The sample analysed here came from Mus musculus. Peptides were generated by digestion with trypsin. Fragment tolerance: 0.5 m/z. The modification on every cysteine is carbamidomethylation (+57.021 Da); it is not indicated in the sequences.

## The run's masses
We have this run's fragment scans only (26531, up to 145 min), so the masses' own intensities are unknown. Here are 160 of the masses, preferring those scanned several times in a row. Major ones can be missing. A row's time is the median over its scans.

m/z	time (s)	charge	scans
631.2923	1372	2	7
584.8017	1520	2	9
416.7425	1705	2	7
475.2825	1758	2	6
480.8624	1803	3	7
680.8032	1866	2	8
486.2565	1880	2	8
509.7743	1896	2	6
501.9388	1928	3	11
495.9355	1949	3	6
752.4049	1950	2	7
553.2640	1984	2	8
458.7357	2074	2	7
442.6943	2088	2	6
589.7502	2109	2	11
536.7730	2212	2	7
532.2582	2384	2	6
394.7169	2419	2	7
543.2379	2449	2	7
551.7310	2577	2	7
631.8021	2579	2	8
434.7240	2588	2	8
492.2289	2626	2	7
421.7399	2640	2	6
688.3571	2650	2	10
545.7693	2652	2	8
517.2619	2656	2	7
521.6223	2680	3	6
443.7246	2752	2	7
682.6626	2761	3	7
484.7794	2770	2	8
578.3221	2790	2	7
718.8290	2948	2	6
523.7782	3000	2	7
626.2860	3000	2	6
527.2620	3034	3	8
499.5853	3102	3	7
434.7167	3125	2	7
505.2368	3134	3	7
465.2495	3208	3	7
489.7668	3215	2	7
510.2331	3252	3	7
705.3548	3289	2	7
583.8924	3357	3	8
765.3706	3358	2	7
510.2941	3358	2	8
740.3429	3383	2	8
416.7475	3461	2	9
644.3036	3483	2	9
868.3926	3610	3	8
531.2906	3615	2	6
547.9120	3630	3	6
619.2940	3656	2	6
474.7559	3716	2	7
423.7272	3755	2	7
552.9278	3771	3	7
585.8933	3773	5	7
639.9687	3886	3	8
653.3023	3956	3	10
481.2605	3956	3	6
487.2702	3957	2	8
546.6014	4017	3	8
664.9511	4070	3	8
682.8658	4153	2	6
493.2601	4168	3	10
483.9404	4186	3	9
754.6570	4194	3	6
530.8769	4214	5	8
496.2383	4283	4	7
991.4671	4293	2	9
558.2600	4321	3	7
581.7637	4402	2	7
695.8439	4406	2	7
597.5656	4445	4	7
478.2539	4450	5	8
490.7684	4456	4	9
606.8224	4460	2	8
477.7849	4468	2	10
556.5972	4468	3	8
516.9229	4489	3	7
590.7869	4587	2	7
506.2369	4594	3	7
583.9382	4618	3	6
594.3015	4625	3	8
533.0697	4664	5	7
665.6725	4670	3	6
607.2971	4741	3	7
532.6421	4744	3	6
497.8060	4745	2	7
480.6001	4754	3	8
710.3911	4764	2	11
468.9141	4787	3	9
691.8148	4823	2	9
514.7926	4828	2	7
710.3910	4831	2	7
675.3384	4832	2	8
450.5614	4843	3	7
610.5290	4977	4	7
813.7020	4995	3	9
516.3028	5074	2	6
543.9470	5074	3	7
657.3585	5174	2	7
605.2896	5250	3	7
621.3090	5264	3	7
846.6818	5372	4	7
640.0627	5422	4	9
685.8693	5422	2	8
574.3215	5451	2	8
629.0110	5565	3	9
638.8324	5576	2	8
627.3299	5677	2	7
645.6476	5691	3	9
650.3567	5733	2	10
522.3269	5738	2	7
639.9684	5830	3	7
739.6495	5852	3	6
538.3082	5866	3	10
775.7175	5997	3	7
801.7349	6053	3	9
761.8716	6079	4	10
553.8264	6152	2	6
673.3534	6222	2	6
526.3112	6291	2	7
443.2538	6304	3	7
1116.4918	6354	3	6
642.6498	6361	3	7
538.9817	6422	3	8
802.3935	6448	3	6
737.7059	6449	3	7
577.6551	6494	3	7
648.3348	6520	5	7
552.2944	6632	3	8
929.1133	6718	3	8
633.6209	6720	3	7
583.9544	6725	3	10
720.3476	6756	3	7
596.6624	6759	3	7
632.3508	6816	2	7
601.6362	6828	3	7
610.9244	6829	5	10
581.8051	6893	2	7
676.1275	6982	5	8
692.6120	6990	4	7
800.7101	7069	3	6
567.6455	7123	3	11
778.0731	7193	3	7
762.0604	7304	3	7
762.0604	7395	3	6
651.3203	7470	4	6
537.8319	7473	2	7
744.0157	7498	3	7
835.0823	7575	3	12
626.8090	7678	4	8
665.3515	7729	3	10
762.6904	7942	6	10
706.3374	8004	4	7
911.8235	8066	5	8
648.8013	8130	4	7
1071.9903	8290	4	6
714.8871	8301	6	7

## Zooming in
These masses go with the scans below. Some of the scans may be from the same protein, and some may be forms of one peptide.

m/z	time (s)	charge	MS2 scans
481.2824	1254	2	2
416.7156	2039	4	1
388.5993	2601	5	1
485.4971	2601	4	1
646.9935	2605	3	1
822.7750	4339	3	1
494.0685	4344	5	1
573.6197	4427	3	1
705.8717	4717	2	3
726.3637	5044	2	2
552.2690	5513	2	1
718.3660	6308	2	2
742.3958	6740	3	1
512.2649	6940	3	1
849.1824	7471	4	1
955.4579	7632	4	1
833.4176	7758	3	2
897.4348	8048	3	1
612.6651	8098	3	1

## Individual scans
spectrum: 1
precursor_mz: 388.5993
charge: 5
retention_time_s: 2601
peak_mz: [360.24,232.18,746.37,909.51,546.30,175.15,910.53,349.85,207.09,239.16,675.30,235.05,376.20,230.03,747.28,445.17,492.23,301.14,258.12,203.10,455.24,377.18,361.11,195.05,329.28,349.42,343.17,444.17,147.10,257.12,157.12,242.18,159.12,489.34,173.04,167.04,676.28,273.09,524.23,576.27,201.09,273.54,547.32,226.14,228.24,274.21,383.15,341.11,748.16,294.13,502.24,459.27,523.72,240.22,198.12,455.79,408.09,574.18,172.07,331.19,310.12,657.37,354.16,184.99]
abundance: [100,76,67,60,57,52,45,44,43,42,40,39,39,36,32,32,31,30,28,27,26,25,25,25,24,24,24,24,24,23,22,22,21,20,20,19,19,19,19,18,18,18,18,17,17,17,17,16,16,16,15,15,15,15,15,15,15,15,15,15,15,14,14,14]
Ions assigned:
175.15 y1+
232.18 y2+
360.24 y3+
459.27 y4+
546.30 y5+
675.30 y6+
746.37 y7+
909.51 y8+
455.24 y8++
523.72 y9++
349.85 y9+++
242.18 b2+
329.28 b3+
444.17 b4+
157.12 y1-H2O+
657.37 y6-H2O+
301.14 a3+
361.11 y3+ iso1
547.32 y5+ iso1
676.28 y6+ iso1
747.28 y7+ iso1
Interpretation: LKSDNYATHYAESVKGR
Est. probability: 0.99
Protein: Immunoglobulin heavy variable 6-3 (Ighv6-3, A0A075B5T2)

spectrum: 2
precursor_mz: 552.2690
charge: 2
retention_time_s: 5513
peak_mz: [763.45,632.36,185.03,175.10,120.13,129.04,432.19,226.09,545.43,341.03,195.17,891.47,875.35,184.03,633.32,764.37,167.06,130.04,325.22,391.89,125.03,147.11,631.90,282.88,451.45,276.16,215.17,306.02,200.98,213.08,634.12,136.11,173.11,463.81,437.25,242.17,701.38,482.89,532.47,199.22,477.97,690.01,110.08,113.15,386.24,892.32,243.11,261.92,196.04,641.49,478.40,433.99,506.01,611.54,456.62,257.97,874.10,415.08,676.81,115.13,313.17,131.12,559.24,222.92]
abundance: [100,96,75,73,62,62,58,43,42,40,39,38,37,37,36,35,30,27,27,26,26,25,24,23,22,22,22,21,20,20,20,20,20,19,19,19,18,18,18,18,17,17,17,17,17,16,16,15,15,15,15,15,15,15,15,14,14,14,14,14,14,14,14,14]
Ions assigned:
175.10 y1+
432.19 y3+
545.43 y4+
632.36 y5+
763.45 y6+
891.47 y7+
213.08 b2+
341.03 b3+
559.24 b5+
195.17 b2-H2O+
185.03 a2+
313.17 a3+
633.32 y5+ iso1
764.37 y6+ iso1
892.32 y7+ iso1
Interpretation: DPQMSIAWR
Est. probability: 0.99
Protein: Paired immunoglobulin-like type 2 receptor alpha (Pilra, Q2YFS3) (or a close relative)

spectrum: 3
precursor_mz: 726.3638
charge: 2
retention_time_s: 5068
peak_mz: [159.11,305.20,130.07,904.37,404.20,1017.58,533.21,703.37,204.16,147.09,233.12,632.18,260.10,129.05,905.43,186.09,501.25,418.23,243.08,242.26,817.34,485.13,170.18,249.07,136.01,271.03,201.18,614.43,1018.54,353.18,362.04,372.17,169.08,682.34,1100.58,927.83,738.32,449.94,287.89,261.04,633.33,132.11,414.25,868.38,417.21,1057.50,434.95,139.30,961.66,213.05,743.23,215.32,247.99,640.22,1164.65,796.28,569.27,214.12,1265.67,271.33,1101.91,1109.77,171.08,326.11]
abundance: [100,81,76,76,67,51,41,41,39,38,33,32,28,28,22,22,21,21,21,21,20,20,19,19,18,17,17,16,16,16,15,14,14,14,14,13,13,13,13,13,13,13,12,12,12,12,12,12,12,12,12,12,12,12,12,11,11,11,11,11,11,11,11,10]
Ions assigned:
147.09 y1+
204.16 y2+
305.20 y3+
404.20 y4+
533.21 y5+
632.18 y6+
703.37 y7+
817.34 y8+
904.37 y9+
1017.58 y10+
1164.65 y11+
1265.67 y12+
434.95 b3+
129.05 y1-H2O+
130.07 y1-NH3+
186.09 y2-H2O+
417.21 b3-H2O+
260.10 a2+
633.33 y6+ iso1
905.43 y9+ iso1
1018.54 y10+ iso1
Interpretation: WTM(+15.99)LSNAVEVTGK
Est. probability: 0.99
Protein: Alpha-1B-glycoprotein (A1bg, Q19LI2)

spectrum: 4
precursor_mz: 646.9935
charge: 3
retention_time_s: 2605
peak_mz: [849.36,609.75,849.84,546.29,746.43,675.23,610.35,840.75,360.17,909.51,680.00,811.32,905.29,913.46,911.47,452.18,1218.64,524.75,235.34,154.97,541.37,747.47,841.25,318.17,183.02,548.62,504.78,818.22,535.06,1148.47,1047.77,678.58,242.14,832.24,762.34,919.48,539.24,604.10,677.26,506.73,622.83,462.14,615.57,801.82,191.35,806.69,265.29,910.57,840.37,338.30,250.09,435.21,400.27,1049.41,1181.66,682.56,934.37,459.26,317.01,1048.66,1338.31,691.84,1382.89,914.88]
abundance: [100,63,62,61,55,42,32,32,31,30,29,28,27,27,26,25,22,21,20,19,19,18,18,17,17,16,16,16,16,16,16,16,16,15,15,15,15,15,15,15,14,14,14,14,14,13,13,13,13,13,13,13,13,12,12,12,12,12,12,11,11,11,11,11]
The same neutral mass as scan 1, in a different charge state and at about the same time. The peaks in common include scan 1's b2+, y3+, y4+, y5+, y6+, y7+ and y8+.
Ions assigned:
360.17 y3+
459.26 y4+
546.29 y5+
675.23 y6+
746.43 y7+
909.51 y8+
1218.64 y11+
609.75 y11++
691.84 y12++
849.36 y15++
913.46 y16++
242.14 b2+
840.37 y15-H2O++
506.73 b9-H2O++
747.47 y7+ iso1
910.57 y8+ iso1
Interpretation: LKSDNYATHYAESVKGR
Est. probability: 0.99
Protein: Immunoglobulin heavy variable 6-3 (Ighv6-3, A0A075B5T2)

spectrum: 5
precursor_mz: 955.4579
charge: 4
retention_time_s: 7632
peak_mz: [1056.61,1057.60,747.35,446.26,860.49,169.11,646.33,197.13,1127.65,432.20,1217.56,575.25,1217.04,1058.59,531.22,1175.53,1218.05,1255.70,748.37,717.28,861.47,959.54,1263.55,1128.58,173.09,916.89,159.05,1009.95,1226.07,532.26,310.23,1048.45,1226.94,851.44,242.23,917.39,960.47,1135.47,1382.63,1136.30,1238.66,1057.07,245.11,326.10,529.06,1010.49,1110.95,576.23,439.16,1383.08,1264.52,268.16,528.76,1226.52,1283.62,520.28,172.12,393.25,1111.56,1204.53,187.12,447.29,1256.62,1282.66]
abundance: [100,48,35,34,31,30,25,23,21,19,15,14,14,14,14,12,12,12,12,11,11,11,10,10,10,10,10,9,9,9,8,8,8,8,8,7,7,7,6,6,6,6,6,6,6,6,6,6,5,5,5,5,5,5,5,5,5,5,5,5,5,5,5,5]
Ions assigned:
446.26 y4+
575.25 y5+
646.33 y6+
747.35 y7+
860.49 y8+
959.54 y9+
1056.61 y10+
528.76 y10++
1127.65 y11+
1255.70 y12+
432.20 b3+
531.22 b4+
717.28 b5+
1048.45 b8+
1135.47 b9+
1263.55 b10+
851.44 b14++
916.89 b15++
1009.95 b16++
1110.95 b18++
1175.53 b19++
1226.07 b20++
1282.66 b21++
245.11 y2-NH3+
1238.66 y12-NH3+
1217.04 b20-H2O++
159.05 W immonium
447.29 y4+ iso1
576.23 y5+ iso1
748.37 y7+ iso1
861.47 y8+ iso1
960.47 y9+ iso1
1128.58 y11+ iso1
1256.62 y12+ iso1
1264.52 b10+ iso1
Interpretation: YMHVWSEDSKPVELMWSDETLQAPVLTAEPSSR
Est. probability: 0.99
Protein: Alpha-1B-glycoprotein (A1bg, Q19LI2)

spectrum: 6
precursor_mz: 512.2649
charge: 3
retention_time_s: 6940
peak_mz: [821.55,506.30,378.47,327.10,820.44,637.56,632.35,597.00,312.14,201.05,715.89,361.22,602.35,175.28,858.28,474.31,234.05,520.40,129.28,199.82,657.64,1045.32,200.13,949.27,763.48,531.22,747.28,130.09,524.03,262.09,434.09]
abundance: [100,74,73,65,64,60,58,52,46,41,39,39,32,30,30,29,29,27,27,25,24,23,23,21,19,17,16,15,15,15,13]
Ions assigned:
175.28 y1+
361.22 y2+
474.31 y3+
632.35 y5+
763.48 y6+
820.44 y7+
637.56 y11++
262.09 b2+
234.05 a2+
531.22 b10++ or y4+
506.30 prec-H2O+++
Interpretation: NFDIPKGMTGIWR
Est. probability: 0.99
Protein: Chloride intracellular channel protein 4 (Clic4, Q9QYB1)

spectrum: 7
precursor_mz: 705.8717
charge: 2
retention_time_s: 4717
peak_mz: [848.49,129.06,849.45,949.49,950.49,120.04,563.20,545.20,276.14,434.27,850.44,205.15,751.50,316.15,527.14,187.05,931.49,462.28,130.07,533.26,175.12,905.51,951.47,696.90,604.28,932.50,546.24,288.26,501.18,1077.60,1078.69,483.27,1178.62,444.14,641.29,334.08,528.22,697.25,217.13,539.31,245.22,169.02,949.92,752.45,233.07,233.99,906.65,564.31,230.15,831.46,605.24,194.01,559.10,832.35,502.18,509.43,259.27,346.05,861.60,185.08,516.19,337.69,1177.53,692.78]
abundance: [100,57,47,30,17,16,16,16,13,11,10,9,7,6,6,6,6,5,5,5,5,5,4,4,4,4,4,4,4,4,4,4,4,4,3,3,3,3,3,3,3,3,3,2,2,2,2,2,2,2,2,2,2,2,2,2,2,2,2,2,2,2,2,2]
Ions assigned:
175.12 y1+
276.14 y2+
434.27 y4+
533.26 y5+
604.28 y6+
751.50 y7+
848.49 y8+
949.49 y9+
1077.60 y10+
539.31 y10++
641.29 y12++
187.05 b2+
334.08 b3+
462.28 b4+
563.20 b5+
831.46 y8-NH3+
931.49 y9-H2O+
169.02 b2-H2O+
316.15 b3-H2O+
444.14 b4-H2O+
545.20 b5-H2O+
696.90 prec-H2O++
120.04 F immonium
564.31 b5+ iso1
605.24 y6+ iso1
752.45 y7+ iso1
849.45 y8+ iso1
Interpretation: EGFKTPFAVASTR
Est. probability: 0.99
Protein: Alpha-1B-glycoprotein (A1bg, Q19LI2)

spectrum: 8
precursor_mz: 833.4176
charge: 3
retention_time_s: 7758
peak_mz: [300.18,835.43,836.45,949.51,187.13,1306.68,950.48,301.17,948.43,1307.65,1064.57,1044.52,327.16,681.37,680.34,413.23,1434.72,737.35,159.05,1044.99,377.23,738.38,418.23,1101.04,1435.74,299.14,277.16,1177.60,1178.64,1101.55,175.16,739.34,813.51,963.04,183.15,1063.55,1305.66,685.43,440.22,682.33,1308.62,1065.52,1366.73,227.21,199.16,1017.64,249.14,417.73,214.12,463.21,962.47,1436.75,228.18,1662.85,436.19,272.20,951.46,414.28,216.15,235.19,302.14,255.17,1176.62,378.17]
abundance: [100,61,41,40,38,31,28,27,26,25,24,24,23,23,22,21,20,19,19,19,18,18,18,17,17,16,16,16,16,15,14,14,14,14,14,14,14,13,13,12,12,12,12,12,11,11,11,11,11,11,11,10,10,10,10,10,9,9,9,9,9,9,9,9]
Ions assigned:
175.16 y1+
436.19 y3+
680.34 y5+
737.35 y6+
417.73 y7++
948.43 y8+
1063.55 y9+
1176.62 y10+
1305.66 y11+
962.47 y16++
187.13 b2+
300.18 b3+
413.23 b4+
949.51 b17-H2O++
159.05 a2+
272.20 a3+
Interpretation: DAILYYVNLKELDNPGPFTCR
Est. probability: 0.99
Protein: Alpha-1B-glycoprotein (A1bg, Q19LI2)

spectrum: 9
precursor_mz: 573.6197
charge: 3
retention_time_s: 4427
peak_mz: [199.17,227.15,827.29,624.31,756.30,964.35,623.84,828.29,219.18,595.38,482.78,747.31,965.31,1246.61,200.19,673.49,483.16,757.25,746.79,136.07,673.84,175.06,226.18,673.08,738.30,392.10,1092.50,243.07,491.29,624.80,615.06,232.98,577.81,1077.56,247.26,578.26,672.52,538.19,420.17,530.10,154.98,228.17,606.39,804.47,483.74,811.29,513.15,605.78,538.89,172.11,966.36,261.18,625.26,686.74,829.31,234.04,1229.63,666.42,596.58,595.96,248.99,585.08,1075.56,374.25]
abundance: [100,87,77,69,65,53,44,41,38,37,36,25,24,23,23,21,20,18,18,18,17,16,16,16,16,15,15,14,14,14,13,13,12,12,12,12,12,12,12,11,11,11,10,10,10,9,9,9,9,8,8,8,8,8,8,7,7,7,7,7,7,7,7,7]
Ions assigned:
175.06 y1+
585.08 y4+
756.30 y6+
827.29 y7+
964.35 y8+
483.16 y8++
1092.50 y9+
595.38 y10++
1246.61 y11+
623.84 y11++
673.49 y12++
747.31 y13++
227.15 b2+
374.25 b3+
199.17 a2+
136.07 Y immonium
757.25 y6+ iso1
828.29 y7+ iso1
965.31 y8+ iso1
Interpretation: LLFVGPQHAGNYSCR
Est. probability: 0.99
Protein: Alpha-1B-glycoprotein (A1bg, Q19LI2)

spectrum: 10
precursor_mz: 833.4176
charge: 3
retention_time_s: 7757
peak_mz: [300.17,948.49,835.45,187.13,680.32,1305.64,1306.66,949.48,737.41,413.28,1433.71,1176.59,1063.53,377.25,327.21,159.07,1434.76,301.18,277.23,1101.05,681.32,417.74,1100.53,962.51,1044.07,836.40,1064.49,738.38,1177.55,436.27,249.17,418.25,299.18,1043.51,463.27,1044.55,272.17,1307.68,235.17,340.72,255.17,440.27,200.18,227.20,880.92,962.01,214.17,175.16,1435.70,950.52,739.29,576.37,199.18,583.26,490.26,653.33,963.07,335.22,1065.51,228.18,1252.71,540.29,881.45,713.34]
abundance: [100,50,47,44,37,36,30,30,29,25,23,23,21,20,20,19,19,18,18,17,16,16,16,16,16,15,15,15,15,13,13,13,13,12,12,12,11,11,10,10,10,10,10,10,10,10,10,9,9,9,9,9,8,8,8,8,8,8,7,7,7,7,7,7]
Same precursor as scan 8 and at about the same time. Recurring here: scan 8's y5+, y6+, y7++, y8+, y9+, y10+, y11+ and y16++.
Ions assigned:
175.16 y1+
335.22 y2+
436.27 y3+
583.26 y4+
680.32 y5+
340.72 y5++
737.41 y6+
417.74 y7++
948.49 y8+
1063.53 y9+
1176.59 y10+
1305.64 y11+
653.33 y11++
1433.71 y12+
962.01 y16++
1043.51 y17++
1100.53 y18++
187.13 b2+
300.17 b3+
413.28 b4+
576.37 b5+
881.45 b15++
272.17 a3+
681.32 y5+ iso1
738.38 y6+ iso1
949.48 y8+ iso1
1064.49 y9+ iso1
1177.55 y10+ iso1
1306.66 y11+ iso1
1434.76 y12+ iso1
Interpretation: DAILYYVNLKELDNPGPFTCR
Est. probability: 0.99
Protein: Alpha-1B-glycoprotein (A1bg, Q19LI2)

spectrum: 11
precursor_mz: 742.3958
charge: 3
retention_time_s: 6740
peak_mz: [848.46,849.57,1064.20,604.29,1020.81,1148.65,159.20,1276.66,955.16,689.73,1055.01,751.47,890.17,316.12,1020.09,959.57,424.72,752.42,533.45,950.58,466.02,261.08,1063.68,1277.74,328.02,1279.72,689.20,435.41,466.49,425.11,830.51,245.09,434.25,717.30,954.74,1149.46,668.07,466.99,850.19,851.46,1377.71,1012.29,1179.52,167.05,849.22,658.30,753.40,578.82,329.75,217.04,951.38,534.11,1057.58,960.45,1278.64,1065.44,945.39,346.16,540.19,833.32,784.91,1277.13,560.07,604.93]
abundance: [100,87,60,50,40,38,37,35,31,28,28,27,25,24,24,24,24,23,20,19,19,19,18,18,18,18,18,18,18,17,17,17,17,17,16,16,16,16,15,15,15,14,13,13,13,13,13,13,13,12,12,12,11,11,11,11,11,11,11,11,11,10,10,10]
Compared with scan 7, this peptide measures about 814.44 Da heavier. The peaks in common include scan 7's y4+, y5+, y6+, y7+ and y8+. Moved by the same mass: that scan's b3+ to 1148.65 (b10+ here), b4+ to 1276.66 (b11+ here), b5+ to 1377.71 (b12+ here).
Ions assigned:
434.25 y4+
533.45 y5+
604.29 y6+
751.47 y7+
848.46 y8+
424.72 y8++
890.17 y16++
954.74 y17++
1020.09 y18++
1063.68 y19++
1148.65 b10+
1276.66 b11+
1377.71 b12+
689.73 b12++
346.16 y3-NH3+
830.51 y8-H2O+
159.20 a2+
1149.46 b10+ iso1
Interpretation: VSMELVREGFKTPFAVASTR
Est. probability: 0.99
Protein: Alpha-1B-glycoprotein (A1bg, Q19LI2)

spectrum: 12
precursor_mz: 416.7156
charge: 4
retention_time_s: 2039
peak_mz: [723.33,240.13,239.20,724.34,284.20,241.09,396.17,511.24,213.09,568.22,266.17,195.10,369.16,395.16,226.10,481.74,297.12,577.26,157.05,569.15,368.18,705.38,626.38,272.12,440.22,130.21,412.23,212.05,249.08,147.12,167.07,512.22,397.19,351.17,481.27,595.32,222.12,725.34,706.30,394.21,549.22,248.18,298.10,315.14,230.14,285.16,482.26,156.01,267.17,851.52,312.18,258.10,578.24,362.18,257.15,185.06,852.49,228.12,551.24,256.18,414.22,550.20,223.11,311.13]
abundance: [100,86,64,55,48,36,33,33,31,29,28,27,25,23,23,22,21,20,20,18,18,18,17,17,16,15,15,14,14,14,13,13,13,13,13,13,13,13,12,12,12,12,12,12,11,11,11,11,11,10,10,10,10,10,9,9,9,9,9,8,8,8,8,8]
Ions assigned:
147.12 y1+
284.20 y2+
412.23 y3+
511.24 y4+
626.38 y5+
723.33 y6+
851.52 y7+
258.10 b2+
315.14 b3+
414.22 b4+
577.26 b11++
266.17 y2-H2O+
394.21 y3-H2O+
705.38 y6-H2O+
240.13 b2-H2O+
297.12 b3-H2O+
396.17 b4-H2O+
230.14 a2+
512.22 y4+ iso1
724.34 y6+ iso1
Interpretation: QEGVDGVQKPDVQHK
Est. probability: 0.99
Protein: Alpha-1B-glycoprotein (A1bg, Q19LI2)

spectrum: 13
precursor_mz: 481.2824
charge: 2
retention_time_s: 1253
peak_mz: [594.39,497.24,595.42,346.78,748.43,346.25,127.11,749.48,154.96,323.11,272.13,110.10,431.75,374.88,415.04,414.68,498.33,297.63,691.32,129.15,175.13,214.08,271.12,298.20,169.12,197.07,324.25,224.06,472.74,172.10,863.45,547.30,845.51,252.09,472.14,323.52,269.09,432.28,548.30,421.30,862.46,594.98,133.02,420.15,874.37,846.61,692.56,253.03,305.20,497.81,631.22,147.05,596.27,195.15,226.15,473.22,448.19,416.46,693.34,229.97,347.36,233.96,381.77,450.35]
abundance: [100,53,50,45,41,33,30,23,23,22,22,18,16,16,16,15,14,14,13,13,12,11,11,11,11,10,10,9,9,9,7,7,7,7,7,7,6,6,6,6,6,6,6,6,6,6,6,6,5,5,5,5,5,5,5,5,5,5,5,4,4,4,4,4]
Ions assigned:
175.13 y1+
272.13 y2+
497.24 y4+
594.39 y5+
297.63 y5++
691.32 y6+
346.25 y6++
748.43 y7+
374.88 y7++
862.46 y8+
431.75 y8++
214.08 b2+
271.12 b3+
845.51 y8-NH3+
197.07 b2-NH3+
448.19 b5-NH3+
749.48 y7+ iso1
Interpretation: VNGPPPKPR
Est. probability: 0.99
Protein: Alpha-1B-glycoprotein (A1bg, Q19LI2)

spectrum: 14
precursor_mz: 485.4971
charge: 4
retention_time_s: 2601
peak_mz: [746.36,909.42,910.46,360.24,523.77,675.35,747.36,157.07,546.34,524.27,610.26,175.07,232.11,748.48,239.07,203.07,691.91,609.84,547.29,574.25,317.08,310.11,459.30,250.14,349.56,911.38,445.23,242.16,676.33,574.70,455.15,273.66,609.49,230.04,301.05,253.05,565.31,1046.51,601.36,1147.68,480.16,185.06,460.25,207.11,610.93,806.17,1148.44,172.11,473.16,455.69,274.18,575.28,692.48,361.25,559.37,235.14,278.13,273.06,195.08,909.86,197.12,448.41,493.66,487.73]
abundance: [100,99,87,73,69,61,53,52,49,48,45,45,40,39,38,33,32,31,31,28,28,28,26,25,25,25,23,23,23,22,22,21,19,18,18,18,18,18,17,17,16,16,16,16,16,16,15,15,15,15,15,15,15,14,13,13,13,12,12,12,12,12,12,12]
Same neutral mass as scan 4, in a different charge state and at about the same time. Recurring here: scan 4's b2+, y3+, y4+, y5+, y6+, y7+ and y8+.
Ions assigned:
175.07 y1+
232.11 y2+
360.24 y3+
459.30 y4+
546.34 y5+
273.66 y5++
675.35 y6+
746.36 y7+
909.42 y8+
455.15 y8++
1046.51 y9+
523.77 y9++
1147.68 y10+
574.25 y10++
610.26 y11++
806.17 y14++
242.16 b2+
157.07 y1-H2O+
565.31 y10-H2O++
676.33 y6+ iso1
747.36 y7+ iso1
Interpretation: LKSDNYATHYAESVKGR
Est. probability: 0.99
Protein: Immunoglobulin heavy variable 6-3 (Ighv6-3, A0A075B5T2)

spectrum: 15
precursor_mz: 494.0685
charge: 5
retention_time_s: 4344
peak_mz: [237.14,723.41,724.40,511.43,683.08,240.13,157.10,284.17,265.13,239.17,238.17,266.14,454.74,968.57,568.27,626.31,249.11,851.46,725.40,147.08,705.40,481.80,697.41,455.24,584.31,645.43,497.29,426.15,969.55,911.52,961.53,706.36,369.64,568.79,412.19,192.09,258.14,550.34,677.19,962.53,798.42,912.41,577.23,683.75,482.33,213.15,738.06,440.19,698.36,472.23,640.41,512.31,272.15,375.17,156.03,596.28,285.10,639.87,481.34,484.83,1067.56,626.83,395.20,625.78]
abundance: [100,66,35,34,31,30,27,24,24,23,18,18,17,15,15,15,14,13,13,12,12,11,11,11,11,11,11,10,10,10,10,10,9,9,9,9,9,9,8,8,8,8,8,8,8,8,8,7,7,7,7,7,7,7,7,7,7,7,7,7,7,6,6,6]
Relative to scan 12, the neutral mass is about 802.47 Da heavier. Recurring here: that scan's y1+, y2+, y3+, y4+, y5+, y6+ and y7+.
Ions assigned:
147.08 y1+
284.17 y2+
412.19 y3+
511.43 y4+
626.31 y5+
723.41 y6+
851.46 y7+
568.27 y10++
625.78 y11++
683.08 y18+++
157.10 b2+
258.14 b3+
395.20 y3-NH3+
705.40 y6-H2O+
961.53 y8-H2O+
240.13 b3-H2O+
512.31 y4+ iso1
724.40 y6+ iso1
Interpretation: GVTYLLRQEGVDGVQKPDVQHK
Est. probability: 0.99
Protein: Alpha-1B-glycoprotein (A1bg, Q19LI2)

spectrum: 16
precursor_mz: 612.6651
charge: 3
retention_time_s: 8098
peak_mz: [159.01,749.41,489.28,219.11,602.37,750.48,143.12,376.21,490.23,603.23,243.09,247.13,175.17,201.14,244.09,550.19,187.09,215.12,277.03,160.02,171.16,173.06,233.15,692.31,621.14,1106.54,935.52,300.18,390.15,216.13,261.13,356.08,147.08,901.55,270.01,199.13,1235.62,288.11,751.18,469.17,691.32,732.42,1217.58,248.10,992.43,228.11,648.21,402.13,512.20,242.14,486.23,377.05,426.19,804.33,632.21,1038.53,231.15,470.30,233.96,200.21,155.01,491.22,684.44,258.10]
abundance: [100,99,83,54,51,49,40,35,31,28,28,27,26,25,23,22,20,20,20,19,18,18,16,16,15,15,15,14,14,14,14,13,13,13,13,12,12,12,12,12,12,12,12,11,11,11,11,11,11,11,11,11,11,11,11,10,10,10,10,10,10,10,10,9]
Ions assigned:
175.17 y1+
402.13 y3+
749.41 y6+
935.52 y7+
992.43 y8+
1106.54 y9+
247.13 b2+
376.21 b3+
901.55 b8+
732.42 y6-NH3+
219.11 a2+
489.28 y4+ or b4+
602.37 y5+ or b5+
1217.58 y10-NH3+ or b10-NH3+
159.01 W immonium
377.05 b3+ iso1
750.48 y6+ iso1
Interpretation: VFELIQNGWFLSQVR
Est. probability: 0.99
Protein: Alpha-1B-glycoprotein (A1bg, Q19LI2)

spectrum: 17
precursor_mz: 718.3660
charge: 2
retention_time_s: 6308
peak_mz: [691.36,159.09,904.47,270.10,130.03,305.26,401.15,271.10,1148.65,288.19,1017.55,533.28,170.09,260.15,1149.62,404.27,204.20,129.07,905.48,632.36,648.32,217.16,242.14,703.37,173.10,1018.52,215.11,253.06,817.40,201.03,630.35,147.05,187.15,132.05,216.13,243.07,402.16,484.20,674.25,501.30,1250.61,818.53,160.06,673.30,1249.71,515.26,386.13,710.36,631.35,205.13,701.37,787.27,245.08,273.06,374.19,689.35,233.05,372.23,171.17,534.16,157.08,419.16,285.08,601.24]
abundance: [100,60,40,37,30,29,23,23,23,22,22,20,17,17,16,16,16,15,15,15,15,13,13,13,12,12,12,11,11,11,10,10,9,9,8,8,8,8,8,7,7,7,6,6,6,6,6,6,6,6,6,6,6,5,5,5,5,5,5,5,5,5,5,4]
Against scan 3, this peptide measures about 16.00 Da lighter. Shared peaks include that scan's y3+, y4+, y5+, y6+, y7+, y8+, y9+ and y10+. Moved by the same mass: that scan's b3+ to 419.16, y11+ to 1148.65, y12+ to 1249.71.
Ions assigned:
147.05 y1+
204.20 y2+
305.26 y3+
404.27 y4+
533.28 y5+
632.36 y6+
703.37 y7+
817.40 y8+
904.47 y9+
1017.55 y10+
1148.65 y11+
1249.71 y12+
288.19 b2+
419.16 b3+
129.07 y1-H2O+
130.03 y1-NH3+
187.15 y2-NH3+
270.10 b2-H2O+
401.15 b3-H2O+
601.24 b5-H2O+
787.27 b7-NH3+
260.15 a2+
534.16 y5+ iso1
818.53 y8+ iso1
905.48 y9+ iso1
1018.52 y10+ iso1
1149.62 y11+ iso1
Interpretation: WTMLSNAVEVTGK
Est. probability: 0.99
Protein: Alpha-1B-glycoprotein (A1bg, Q19LI2)

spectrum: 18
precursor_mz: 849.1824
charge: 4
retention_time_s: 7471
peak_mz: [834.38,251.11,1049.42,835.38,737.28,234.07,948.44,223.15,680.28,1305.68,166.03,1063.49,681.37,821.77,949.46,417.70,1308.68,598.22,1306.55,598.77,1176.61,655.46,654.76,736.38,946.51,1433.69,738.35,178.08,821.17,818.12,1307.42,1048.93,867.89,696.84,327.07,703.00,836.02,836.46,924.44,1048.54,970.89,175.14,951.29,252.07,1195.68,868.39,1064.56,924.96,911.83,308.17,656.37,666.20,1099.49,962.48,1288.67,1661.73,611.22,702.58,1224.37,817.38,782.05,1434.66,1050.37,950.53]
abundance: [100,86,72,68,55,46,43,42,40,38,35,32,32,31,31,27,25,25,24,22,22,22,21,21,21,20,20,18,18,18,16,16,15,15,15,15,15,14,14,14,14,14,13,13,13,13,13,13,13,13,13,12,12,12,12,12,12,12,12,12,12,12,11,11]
Relative to scan 8, the neutral mass is about 895.47 Da heavier. Recurring here: that scan's y1+, y5+, y6+, y7++, y8+, y9+, y10+ and y11+. Shifted by that mass: that scan's b3+ to 1195.68 (b11+ here), b4+ to 1308.68 (b12+ here).
Ions assigned:
175.14 y1+
680.28 y5+
737.28 y6+
834.38 y7+
417.70 y7++
948.44 y8+
1063.49 y9+
1176.61 y10+
1305.68 y11+
1433.69 y12+
1048.54 y27+++
251.11 b2+
308.17 b3+
1195.68 b11+
598.22 b11++
1308.68 b12+
736.38 b13++
818.12 b14++
867.89 b15++
924.44 b16++
817.38 y7-NH3+
223.15 a2+
654.76 b12++ or b17+++
738.35 y6+ iso1
835.38 y7+ iso1
949.46 y8+ iso1
1306.55 y11+ iso1
1434.66 y12+ iso1
Interpretation: IHGFSPTRDAILYYVNLKELDNPGPFTCR
Est. probability: 0.99
Protein: Alpha-1B-glycoprotein (A1bg, Q19LI2)

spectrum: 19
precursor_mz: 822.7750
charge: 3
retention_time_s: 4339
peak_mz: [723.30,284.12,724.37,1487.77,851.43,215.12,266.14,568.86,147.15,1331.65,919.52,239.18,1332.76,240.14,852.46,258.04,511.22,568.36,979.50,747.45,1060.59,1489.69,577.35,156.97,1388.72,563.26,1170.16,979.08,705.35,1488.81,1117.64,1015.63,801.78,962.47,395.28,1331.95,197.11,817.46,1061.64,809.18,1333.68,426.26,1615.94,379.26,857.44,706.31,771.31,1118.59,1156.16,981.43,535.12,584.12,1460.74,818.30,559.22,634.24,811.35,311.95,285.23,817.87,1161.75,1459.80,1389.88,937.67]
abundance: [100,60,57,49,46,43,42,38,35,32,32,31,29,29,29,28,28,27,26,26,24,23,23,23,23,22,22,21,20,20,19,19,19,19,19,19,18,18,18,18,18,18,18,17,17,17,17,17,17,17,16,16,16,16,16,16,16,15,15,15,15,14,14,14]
The same neutral mass as scan 15, at another charge and at about the same time. Recurring here: scan 15's b2+, b3+, y1+, y2+, y4+, y6+, y7+ and y10++.
Ions assigned:
147.15 y1+
284.12 y2+
511.22 y4+
723.30 y6+
851.43 y7+
426.26 y7++
979.50 y8+
568.36 y10++
156.97 b2+
258.04 b3+
1060.59 b9+
1117.64 b10+
559.22 b10++
1331.65 b12+
1388.72 b13+
1487.77 b14+
1615.94 b15+
266.14 y2-H2O+
705.35 y6-H2O+
962.47 y8-NH3+
724.37 y6+ iso1
852.46 y7+ iso1
1061.64 b9+ iso1
1389.88 b13+ iso1
1488.81 b14+ iso1
Interpretation: GVTYLLRQEGVDGVQKPDVQHK
Est. probability: 0.99
Protein: Alpha-1B-glycoprotein (A1bg, Q19LI2)

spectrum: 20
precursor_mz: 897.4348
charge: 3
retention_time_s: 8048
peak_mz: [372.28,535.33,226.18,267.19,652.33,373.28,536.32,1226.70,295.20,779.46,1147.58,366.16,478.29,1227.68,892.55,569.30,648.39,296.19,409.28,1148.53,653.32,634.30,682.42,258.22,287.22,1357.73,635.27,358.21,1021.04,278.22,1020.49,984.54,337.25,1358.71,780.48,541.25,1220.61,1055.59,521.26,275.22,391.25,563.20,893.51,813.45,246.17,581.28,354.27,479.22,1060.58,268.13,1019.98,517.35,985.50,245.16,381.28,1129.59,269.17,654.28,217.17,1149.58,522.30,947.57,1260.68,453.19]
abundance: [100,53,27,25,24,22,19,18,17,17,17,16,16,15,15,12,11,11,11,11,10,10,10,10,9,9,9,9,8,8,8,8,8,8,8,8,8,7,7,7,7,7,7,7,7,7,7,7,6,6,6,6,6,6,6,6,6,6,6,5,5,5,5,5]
Ions assigned:
275.22 y2+
372.28 y3+
535.33 y4+
648.39 y5+
779.46 y6+
892.55 y7+
1226.70 y10+
1357.73 y11+
1020.49 y17++
295.20 b2+
366.16 b3+
453.19 b4+
581.28 b5+
652.33 b6+
1060.58 b10+
1220.61 b11+
258.22 y2-NH3+
354.27 y3-H2O+
517.35 y4-H2O+
563.20 b5-H2O+
634.30 b6-H2O+
267.19 a2+
373.28 y3+ iso1
536.32 y4+ iso1
653.32 b6+ iso1
780.48 y6+ iso1
893.51 y7+ iso1
1227.68 y10+ iso1
1358.71 y11+ iso1
Interpretation: MYASQAPPTLCLMGNYLMIYPQK
Est. probability: 0.99
Protein: Alpha-1B-glycoprotein (A1bg, Q19LI2)

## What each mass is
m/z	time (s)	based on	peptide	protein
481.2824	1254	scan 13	VNGPPPKPR	A1bg
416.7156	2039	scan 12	QEGVDGVQKPDVQHK	A1bg
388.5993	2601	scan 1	LKSDNYATHYAESVKGR	Ighv6-3
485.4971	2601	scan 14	LKSDNYATHYAESVKGR	Ighv6-3
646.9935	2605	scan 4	LKSDNYATHYAESVKGR	Ighv6-3
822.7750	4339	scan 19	GVTYLLRQEGVDGVQKPDVQHK	A1bg
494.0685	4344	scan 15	GVTYLLRQEGVDGVQKPDVQHK	A1bg
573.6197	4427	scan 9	LLFVGPQHAGNYSCR	A1bg
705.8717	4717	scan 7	EGFKTPFAVASTR	A1bg
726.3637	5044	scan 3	WTM(+15.99)LSNAVEVTGK	A1bg
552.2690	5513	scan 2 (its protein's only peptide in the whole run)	DPQMSIAWR	Pilra (or a close relative) (rests on one peptide)
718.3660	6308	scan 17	WTMLSNAVEVTGK	A1bg
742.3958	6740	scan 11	VSMELVREGFKTPFAVASTR	A1bg
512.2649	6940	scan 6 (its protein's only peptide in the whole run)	NFDIPKGMTGIWR	Clic4 (rests on one peptide)
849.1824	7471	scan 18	IHGFSPTRDAILYYVNLKELDNPGPFTCR	A1bg
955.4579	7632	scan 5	YMHVWSEDSKPVELMWSDETLQAPVLTAEPSSR	A1bg
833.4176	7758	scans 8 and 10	DAILYYVNLKELDNPGPFTCR	A1bg
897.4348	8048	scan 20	MYASQAPPTLCLMGNYLMIYPQK	A1bg
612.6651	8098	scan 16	VFELIQNGWFLSQVR	A1bg

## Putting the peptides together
- Scans 3, 5, 7, 8, 9, 10, 11, 12, 13, 15, 16, 17, 18, 19 and 20: 12 peptides of Alpha-1B-glycoprotein (A1bg, Q19LI2). These scans cover residues 57-71, 114-126, 159-180, 216-238, 265-293, 299-331, 414-422, 448-467 and 475-489 of its 512 residues.